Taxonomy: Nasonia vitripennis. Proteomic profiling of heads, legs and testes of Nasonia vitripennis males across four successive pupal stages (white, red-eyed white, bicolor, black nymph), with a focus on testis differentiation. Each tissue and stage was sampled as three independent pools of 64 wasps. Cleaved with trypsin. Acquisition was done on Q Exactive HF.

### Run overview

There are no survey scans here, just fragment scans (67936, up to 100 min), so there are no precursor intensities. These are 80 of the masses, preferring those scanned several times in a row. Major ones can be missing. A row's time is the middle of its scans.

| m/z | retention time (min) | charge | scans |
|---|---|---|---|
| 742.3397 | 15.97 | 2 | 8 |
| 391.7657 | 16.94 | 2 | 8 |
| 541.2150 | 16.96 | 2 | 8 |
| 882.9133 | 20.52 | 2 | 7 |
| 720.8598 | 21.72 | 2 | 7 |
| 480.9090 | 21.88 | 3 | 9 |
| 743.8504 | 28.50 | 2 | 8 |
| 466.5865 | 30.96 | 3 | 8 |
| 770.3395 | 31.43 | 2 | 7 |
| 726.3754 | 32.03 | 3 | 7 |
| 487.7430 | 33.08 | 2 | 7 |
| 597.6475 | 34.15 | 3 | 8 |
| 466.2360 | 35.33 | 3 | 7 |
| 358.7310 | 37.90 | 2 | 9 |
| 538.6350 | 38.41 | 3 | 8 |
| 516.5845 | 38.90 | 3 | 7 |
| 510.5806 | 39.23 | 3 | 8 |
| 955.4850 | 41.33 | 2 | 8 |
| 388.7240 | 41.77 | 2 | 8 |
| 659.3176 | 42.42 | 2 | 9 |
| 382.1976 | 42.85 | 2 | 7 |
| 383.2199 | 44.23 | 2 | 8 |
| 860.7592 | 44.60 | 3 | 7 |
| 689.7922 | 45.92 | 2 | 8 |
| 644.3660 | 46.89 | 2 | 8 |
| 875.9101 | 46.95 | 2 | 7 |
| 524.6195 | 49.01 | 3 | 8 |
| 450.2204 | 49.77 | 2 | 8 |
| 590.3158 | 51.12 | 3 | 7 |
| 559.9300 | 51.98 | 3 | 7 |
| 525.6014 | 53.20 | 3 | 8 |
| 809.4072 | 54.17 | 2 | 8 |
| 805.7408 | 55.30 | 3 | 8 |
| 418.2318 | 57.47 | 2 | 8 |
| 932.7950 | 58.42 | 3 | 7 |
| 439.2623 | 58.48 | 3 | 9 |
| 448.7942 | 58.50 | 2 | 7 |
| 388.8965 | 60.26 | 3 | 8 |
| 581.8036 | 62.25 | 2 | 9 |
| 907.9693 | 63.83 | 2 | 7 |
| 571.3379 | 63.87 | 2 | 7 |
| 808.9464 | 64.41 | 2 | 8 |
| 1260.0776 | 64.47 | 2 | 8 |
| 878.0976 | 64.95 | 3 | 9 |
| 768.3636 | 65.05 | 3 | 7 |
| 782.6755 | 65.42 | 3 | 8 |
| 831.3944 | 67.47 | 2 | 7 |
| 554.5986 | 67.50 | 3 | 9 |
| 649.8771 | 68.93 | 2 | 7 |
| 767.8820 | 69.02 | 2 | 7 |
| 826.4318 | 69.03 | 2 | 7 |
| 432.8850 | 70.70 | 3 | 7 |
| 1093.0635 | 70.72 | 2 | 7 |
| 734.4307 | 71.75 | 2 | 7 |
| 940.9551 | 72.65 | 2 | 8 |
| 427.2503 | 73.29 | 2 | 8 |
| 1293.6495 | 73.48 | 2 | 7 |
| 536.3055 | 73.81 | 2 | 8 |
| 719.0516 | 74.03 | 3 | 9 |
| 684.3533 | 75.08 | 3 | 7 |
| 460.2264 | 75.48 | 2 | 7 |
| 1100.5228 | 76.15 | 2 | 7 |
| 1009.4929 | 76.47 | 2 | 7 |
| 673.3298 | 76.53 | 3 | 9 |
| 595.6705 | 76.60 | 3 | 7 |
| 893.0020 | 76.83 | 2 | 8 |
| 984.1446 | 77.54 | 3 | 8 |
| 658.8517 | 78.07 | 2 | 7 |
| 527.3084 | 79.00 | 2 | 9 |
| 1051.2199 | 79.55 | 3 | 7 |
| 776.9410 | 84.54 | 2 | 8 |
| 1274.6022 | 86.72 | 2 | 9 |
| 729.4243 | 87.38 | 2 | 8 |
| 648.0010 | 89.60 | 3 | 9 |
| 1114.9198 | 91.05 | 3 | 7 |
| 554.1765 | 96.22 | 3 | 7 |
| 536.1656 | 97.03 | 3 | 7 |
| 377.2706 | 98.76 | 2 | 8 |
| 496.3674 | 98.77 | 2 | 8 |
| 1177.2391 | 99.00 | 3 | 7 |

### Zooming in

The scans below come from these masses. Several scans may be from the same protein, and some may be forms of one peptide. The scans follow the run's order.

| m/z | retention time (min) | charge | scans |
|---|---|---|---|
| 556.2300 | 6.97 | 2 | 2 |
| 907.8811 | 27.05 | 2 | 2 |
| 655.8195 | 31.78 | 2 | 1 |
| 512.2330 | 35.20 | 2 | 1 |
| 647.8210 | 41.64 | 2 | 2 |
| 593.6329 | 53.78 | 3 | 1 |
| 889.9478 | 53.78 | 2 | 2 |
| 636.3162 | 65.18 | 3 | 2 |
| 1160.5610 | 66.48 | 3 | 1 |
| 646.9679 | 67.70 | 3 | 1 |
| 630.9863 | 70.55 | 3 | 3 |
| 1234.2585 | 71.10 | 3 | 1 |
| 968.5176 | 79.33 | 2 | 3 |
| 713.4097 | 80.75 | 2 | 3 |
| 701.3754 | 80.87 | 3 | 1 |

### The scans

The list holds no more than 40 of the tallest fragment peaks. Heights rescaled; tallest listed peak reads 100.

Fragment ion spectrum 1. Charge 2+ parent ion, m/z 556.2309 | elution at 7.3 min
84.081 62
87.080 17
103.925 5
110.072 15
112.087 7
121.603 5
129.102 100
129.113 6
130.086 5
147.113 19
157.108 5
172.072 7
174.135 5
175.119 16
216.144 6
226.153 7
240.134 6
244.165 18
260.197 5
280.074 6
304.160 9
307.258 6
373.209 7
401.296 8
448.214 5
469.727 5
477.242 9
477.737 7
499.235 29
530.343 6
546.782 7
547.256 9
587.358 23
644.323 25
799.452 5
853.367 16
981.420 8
Ions assigned: no assignments
Best match: no reliable match

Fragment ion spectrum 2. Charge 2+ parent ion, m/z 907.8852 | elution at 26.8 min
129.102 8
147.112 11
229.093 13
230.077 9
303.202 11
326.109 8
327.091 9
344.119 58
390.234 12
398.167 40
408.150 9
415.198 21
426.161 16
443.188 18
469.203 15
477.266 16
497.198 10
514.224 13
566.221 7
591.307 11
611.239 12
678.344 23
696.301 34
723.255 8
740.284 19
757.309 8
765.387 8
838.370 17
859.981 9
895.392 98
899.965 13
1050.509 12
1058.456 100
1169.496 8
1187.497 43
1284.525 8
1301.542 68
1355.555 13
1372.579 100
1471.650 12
Ions assigned:
147.112: y1
303.202: y3
390.234: y4
477.266: y5
591.307: y6
678.344: y7
838.370: y8
895.392: y9
1058.456: y10
1187.497: y11
1301.542: y12
1372.579: y13
1471.650: y14
229.093: b3
344.119: b4
443.188: b5
514.224: b6
757.309: b8
129.102: y1-H2O
1169.496: y11-H2O
1284.525: y12-NH3
1355.555: y13-NH3
326.109: b4-H2O
327.091: b4-NH3
426.161: b5-NH3
497.198: b6-NH3
611.239: b7-NH3
740.284: b8-NH3
230.077: internal ND
Best match: GGNDVANEYGC(+57.02)SNSSGVK
Chance of being right: 99%
From: Complex I-B17 (100116819, A0A7M6URY2)

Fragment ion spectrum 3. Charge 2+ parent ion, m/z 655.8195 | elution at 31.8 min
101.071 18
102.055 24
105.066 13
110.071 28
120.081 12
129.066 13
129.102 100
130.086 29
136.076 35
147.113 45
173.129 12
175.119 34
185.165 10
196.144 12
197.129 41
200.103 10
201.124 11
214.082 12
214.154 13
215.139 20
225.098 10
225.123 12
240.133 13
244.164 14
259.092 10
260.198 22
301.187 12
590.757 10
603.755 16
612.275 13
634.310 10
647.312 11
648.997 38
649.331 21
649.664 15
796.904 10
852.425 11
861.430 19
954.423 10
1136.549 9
Ions assigned:
147.113: y1
954.423: y8
201.124: b2
129.102: y1-H2O
130.086: y1-NH3
240.133: b3-H2O
173.129: a2
647.312: p-NH3++
136.076: imm Y
Best match: VTGVDSPM(+15.99)PYTK
Chance of being right: 90%
From: Pyruvate dehydrogenase E1 component subunit beta (A0A7M7G6J2)

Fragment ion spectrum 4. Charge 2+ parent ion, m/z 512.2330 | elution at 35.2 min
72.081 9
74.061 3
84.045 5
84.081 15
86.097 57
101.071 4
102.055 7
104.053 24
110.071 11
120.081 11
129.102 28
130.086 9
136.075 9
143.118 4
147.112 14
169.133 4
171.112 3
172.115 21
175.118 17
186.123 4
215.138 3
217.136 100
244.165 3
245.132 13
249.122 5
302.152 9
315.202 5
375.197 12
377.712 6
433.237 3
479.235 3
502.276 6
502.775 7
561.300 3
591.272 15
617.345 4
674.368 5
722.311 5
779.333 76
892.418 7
Ions assigned:
175.118: y1
375.197: y3
591.272: y5
722.311: y6
779.333: y7
892.418: y8
245.132: b2
302.152: b3
217.136: a2
143.118: internal IG-CO
171.112: internal IG
74.061: imm T
84.045: imm E-H2O
86.097: imm L/I
102.055: imm E
104.053: imm M
Best match: MIGMTDAER
Chance of being right: 99%
From: Complex I-B17 (100116819, A0A7M6URY2)

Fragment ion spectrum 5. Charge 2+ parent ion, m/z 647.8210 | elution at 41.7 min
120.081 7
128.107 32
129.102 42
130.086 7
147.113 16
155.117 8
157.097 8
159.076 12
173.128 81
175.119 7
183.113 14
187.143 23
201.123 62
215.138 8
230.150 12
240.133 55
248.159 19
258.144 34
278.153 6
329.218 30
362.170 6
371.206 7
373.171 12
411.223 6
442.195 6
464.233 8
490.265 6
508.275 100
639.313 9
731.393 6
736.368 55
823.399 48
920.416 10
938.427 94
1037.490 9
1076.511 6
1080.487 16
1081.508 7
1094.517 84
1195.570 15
Against scan 3, this peptide measures about 16.00 Da lighter. The peaks in common include that scan's b2 and y1. Shifted by that mass: scan 3's y8 to 938.427.
Ions assigned:
147.113: y1
248.159: y2
411.223: y3
508.275: y4
639.313: y5
736.368: y6
823.399: y7
938.427: y8
1037.490: y9
1094.517: y10
1195.570: y11
201.123: b2
258.144: b3
129.102: y1-H2O
130.086: y1-NH3
490.265: y4-H2O
920.416: y8-H2O
1076.511: y10-H2O
183.113: b2-H2O
240.133: b3-H2O
173.128: a2
230.150: a3
157.097: internal GV
159.076: internal TG
362.170: internal PYT
373.171: internal TGVD
Best match: VTGVDSPMPYTK
Chance of being right: 99%
From: Pyruvate dehydrogenase E1 component subunit beta (A0A7M7G6J2)

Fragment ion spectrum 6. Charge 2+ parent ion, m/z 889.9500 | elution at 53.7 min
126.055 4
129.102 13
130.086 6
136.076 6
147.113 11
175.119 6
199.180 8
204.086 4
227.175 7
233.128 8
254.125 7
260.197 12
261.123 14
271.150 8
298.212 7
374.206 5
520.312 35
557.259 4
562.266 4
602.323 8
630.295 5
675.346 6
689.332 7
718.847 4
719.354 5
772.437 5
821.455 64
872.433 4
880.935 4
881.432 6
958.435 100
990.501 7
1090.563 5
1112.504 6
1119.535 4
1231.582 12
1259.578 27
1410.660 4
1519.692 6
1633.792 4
Ions assigned:
147.113: y1
260.197: y2
520.312: y4
821.455: y7
1090.563: y10
271.150: b2
689.332: b6
958.435: b9
1112.504: b11
1259.578: b12
630.295: b12++
1519.692: b14
129.102: y1-H2O
130.086: y1-NH3
254.125: b2-NH3
1231.582: a12
880.935: p-H2O++
881.432: p-NH3++
233.128: internal YP-CO
261.123: internal YP
374.206: internal PYI
562.266: internal PGFPY
675.346: internal PGFPYI
136.076: imm Y
Best match: NRPASYPGDPGFPYIK
Chance of being right: 90%
From: Complex I-B17 (100116819, A0A7M6URY2)

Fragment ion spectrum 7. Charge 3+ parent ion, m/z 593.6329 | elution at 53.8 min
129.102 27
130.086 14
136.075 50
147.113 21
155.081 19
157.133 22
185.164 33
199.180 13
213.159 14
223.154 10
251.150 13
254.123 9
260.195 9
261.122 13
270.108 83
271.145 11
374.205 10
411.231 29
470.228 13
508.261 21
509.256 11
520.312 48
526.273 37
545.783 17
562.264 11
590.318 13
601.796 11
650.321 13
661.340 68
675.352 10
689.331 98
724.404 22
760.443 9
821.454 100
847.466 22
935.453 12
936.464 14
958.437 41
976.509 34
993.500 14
Same neutral mass as scan 6, in a different charge state and at about the same time. The peaks in common include scan 6's b6, b9, y1, y2, y4 and y7.
Ions assigned:
147.113: y1
260.195: y2
520.312: y4
724.404: y6
821.454: y7
411.231: y7++
993.500: y9
545.783: y10++
526.273: b5
689.331: b6
958.437: b9
129.102: y1-H2O
130.086: y1-NH3
254.123: b2-NH3
508.261: b5-H2O
661.340: a6
155.081: internal PG
261.122: internal YP
270.108: internal PGD
374.205: internal PYI
562.264: internal PGFPY
675.352: internal PGFPYI
136.075: imm Y
Best match: NRPASYPGDPGFPYIK
Chance of being right: 99%
From: Complex I-B17 (100116819, A0A7M6URY2)

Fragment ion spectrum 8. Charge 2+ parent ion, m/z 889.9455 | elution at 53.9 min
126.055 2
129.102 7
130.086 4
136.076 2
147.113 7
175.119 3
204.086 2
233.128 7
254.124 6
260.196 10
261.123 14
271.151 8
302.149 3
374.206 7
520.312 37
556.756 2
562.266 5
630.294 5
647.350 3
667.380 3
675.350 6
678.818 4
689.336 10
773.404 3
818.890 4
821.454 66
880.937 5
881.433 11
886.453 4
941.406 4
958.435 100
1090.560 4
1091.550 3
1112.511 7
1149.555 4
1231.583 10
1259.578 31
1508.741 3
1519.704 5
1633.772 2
Same neutral mass as scan 7, at another charge and at about the same time. Shared peaks include scan 7's b6, b9, y1, y2, y4 and y7.
Ions assigned:
147.113: y1
260.196: y2
520.312: y4
667.380: y5
821.454: y7
1090.560: y10
1508.741: y14
271.151: b2
689.336: b6
958.435: b9
1112.511: b11
556.756: b11++
1259.578: b12
630.294: b12++
678.818: b13++
1519.704: b14
129.102: y1-H2O
130.086: y1-NH3
254.124: b2-NH3
941.406: b9-NH3
1231.583: a12
880.937: p-H2O++
881.433: p-NH3++
233.128: internal YP-CO
261.123: internal YP
302.149: internal PGF
374.206: internal PYI
562.266: internal PGFPY
675.350: internal PGFPYI
136.076: imm Y
Best match: NRPASYPGDPGFPYIK
Chance of being right: 99%
From: Complex I-B17 (100116819, A0A7M6URY2)

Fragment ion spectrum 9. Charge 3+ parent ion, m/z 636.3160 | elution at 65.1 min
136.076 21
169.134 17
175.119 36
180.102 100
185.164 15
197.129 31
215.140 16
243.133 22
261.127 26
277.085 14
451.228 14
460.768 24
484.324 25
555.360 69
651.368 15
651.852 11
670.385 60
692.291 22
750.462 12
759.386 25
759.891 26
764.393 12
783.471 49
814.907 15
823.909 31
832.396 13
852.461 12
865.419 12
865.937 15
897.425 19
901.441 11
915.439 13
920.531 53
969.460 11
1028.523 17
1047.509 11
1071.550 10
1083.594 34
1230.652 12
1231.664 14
Ions assigned:
175.119: y1
484.324: y4
555.360: y5
670.385: y6
783.471: y7
920.531: y8
460.768: y8++
1083.594: y9
1230.652: y10
759.386: y13++
823.909: y14++
897.425: y15++
261.127: b2
814.907: y14-H2O++
197.129: b2-CH4SO
277.085: internal M(+15.99)E
136.076: imm Y
759.891: y13++ M+1
1231.664: y10 M+1
Best match: IM(+15.99)ESEAFYHLDAPVIR
Chance of being right: 99%
From: Pyruvate dehydrogenase E1 component subunit beta (A0A7M7G6J2)

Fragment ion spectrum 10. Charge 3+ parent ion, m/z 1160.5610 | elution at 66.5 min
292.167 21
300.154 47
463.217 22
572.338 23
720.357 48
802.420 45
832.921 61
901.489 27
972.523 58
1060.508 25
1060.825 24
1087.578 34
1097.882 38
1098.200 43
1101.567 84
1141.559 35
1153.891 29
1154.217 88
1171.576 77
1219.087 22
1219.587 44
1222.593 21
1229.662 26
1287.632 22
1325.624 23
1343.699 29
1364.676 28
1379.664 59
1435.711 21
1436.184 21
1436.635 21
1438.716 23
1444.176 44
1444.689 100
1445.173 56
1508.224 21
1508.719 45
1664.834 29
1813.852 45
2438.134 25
Ions assigned: no assignments
Best match: unidentified

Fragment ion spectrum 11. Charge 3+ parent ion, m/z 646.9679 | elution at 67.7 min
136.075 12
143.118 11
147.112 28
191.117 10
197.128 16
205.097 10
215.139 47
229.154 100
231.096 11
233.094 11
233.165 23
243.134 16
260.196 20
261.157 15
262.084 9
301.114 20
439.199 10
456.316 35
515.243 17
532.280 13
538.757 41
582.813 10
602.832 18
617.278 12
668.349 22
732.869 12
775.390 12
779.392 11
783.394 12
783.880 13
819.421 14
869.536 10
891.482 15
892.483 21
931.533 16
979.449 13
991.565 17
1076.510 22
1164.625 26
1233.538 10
Ions assigned:
229.154: y2
515.243: b9++
1233.538: b11
617.278: b11++
979.449: y9-H2O
439.199: internal SFGF
136.075: imm Y
Best match: DTKPHEYASFGFENSPI
Chance of being right: 60%
From: Complex I-B17 (100116819, A0A7M6URY2), if the peptide is right

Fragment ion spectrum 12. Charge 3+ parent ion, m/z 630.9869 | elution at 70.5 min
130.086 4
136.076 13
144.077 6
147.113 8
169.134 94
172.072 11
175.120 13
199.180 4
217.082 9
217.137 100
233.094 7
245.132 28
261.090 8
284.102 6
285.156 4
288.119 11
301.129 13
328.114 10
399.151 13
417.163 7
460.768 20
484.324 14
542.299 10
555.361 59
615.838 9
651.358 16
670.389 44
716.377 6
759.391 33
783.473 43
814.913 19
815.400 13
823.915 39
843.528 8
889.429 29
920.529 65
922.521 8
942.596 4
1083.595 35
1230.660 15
Relative to scan 9, the neutral mass is about 15.99 Da lighter. Recurring here: scan 9's y6, y7, y8, y8++, y9, y10, y13++ and y14++. Shifted by that mass, divided by the ion's charge: scan 9's b2 to 245.132, y15++ to 889.429.
Ions assigned:
175.120: y1
484.324: y4
555.361: y5
670.389: y6
783.473: y7
920.529: y8
460.768: y8++
1083.595: y9
542.299: y9++
1230.660: y10
615.838: y10++
651.358: y11++
759.391: y13++
823.915: y14++
889.429: y15++
245.132: b2
814.913: y14-H2O++
815.400: y14-NH3++
217.137: a2
217.082: internal ES
233.094: internal ME-CO
261.090: internal ME
288.119: internal SEA
301.129: internal YH
417.163: internal ESEA
136.076: imm Y
Best match: IMESEAFYHLDAPVIR
Chance of being right: 99%
From: Pyruvate dehydrogenase E1 component subunit beta (A0A7M7G6J2)

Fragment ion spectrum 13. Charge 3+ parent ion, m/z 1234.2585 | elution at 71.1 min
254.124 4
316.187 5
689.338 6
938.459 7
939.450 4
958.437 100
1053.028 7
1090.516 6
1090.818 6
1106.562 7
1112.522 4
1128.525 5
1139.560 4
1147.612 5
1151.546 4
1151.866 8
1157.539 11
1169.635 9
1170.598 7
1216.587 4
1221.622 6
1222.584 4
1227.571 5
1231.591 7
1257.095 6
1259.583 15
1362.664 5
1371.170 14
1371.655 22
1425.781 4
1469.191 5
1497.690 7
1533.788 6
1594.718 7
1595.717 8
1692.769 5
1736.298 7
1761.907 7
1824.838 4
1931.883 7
Ions assigned:
316.187: y3
1594.718: y14
1371.170: y24++
689.338: b6
958.437: b9
1112.522: b11
1259.583: b12
938.459: b17++
1053.028: b19++
1362.664: y24-NH3++
254.124: b2-NH3
1231.591: a12
1595.717: y14 M+1
Best match: NRPASYPGDPGFPYIKDTKPHEYASFGFENSPI selected as M+2
Chance of being right: 45%
Other possibilities: NRPASYPGDPGFPYIKDTKPHEYASFGFEN(+0.98)SPI selected as M+1 - 40%
From: Complex I-B17 (100116819, A0A7M6URY2)

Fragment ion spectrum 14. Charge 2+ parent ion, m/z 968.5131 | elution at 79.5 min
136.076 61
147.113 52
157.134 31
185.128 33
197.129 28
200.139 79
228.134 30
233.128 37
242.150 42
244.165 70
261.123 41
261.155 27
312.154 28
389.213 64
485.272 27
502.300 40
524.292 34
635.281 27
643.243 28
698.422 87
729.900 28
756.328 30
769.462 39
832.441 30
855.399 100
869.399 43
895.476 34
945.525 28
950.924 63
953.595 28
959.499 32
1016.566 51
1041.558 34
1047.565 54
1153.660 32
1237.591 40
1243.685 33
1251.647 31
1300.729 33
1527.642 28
Ions assigned:
147.113: y1
261.155: y2
389.213: y4
502.300: y5
698.422: y7
769.462: y8
1153.660: y12
1300.729: y13
261.123: b2
635.281: b5
1237.591: b11
485.272: y5-NH3
233.128: a2
959.499: p-NH3++
157.134: internal AL-CO
185.128: internal AL
197.129: internal PV
242.150: internal IGA
136.076: imm Y
Best match: YPMDKFEAALAPVIGANK selected as M+1
Chance of being right: 99%
From: Complex I-B17 (100116819, A0A7M6URY2)

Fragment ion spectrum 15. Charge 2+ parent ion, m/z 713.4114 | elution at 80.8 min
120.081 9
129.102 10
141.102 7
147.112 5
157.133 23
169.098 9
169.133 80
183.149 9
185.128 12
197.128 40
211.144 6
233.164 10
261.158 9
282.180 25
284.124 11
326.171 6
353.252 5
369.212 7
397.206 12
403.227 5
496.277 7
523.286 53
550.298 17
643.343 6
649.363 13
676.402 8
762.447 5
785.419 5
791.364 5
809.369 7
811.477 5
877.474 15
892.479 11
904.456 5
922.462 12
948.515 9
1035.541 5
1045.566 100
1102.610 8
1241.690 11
Ions assigned:
147.112: y1
261.158: y2
403.227: y4
550.298: y5
649.363: y6
762.447: y7
877.474: y8
948.515: y9
1045.566: y10
523.286: y10++
1241.690: y12
185.128: b2
282.180: b3
129.102: y1-H2O
157.133: a2
141.102: internal PA-CO
169.098: internal PA
169.133: internal PV-CO
183.149: internal LP-CO
197.128: internal PV
211.144: internal LP
284.124: internal PAD
397.206: internal PADI
496.277: internal PADIV
643.343: internal PADIVF
120.081: imm F
Best match: ALPVPADIVFAANK
Chance of being right: 99%
From: Pyruvate dehydrogenase E1 component subunit beta (A0A7M7G6J2)

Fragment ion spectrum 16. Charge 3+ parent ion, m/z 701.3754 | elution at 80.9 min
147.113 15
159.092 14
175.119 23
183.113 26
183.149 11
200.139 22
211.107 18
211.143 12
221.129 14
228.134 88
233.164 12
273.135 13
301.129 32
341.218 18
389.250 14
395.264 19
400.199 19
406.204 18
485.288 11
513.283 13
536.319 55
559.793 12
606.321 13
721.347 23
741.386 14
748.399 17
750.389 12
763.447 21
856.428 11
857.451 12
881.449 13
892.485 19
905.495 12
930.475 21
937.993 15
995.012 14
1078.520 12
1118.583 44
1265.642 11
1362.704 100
Ions assigned:
175.119: y1
389.250: y3
536.319: y4
763.447: y6
892.485: y7
1118.583: y9
559.793: y9++
1265.642: y10
1362.704: y11
750.389: y12++
881.449: y14++
937.993: y15++
995.012: y16++
228.134: b2
341.218: b3
741.386: y12-H2O++
211.107: b2-NH3
200.139: a2
273.135: internal YH-CO
301.129: internal YH
400.199: internal VYH
513.283: internal LVYH
Best match: LNLVYHPFPEENIFLTR
Chance of being right: 99%
From: Small ribosomal subunit protein uS15m (100119955, A0A7M7G4E5)
Another precursor seems to contribute: EHAPSIIFMDEIDSIGSSR (3+, m/z 702.01): y4 406.204, y6 606.321, y7 721.347, b7 748.399

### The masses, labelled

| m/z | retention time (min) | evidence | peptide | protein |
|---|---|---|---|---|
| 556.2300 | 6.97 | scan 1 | not assigned | - |
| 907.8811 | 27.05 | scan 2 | GGNDVANEYGC(+57.02)SNSSGVK | Complex I-B17 (A0A7M6URY2) |
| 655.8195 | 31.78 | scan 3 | VTGVDSPM(+15.99)PYTK | Pyruvate dehydrogenase E1 component subunit beta (A0A7M7G6J2) |
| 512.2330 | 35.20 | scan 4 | MIGMTDAER | Complex I-B17 (A0A7M6URY2) |
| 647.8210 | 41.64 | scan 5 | VTGVDSPMPYTK | Pyruvate dehydrogenase E1 component subunit beta (A0A7M7G6J2) |
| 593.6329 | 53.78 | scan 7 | NRPASYPGDPGFPYIK | Complex I-B17 (A0A7M6URY2) |
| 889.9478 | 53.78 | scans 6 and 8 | NRPASYPGDPGFPYIK | Complex I-B17 (A0A7M6URY2) |
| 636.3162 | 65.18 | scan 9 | IM(+15.99)ESEAFYHLDAPVIR | Pyruvate dehydrogenase E1 component subunit beta (A0A7M7G6J2) |
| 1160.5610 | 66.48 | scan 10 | not assigned | - |
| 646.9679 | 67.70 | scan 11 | DTKPHEYASFGFENSPI (uncertain) | Complex I-B17 (A0A7M6URY2), if the peptide is right |
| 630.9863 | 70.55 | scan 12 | IMESEAFYHLDAPVIR | Pyruvate dehydrogenase E1 component subunit beta (A0A7M7G6J2) |
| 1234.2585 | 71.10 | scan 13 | NRPASYPGDPGFPYIKDTKPHEYASFGFENSPI selected as M+2 (uncertain) | Complex I-B17 (A0A7M6URY2) |
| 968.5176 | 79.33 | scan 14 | YPMDKFEAALAPVIGANK selected as M+1 | Complex I-B17 (A0A7M6URY2) |
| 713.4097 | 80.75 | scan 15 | ALPVPADIVFAANK | Pyruvate dehydrogenase E1 component subunit beta (A0A7M7G6J2) |
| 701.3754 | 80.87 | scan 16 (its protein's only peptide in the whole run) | LNLVYHPFPEENIFLTR | Small ribosomal subunit protein uS15m (A0A7M7G4E5) (rests on one peptide) |

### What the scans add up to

- Scans 2, 4, 6, 7, 8, 13 and 14: 5 peptides of Complex I-B17 (100116819, A0A7M6URY2). These scans cover residues 2-19, 34-42, 78-95 and 138-170 of its 170 residues. Scan 11 may belong here too.
- Scans 3, 5, 9, 12 and 15: 3 peptides of Pyruvate dehydrogenase E1 component subunit beta (A0A7M7G6J2). These scans cover residues 301-328 and 334-347 of its 353 residues.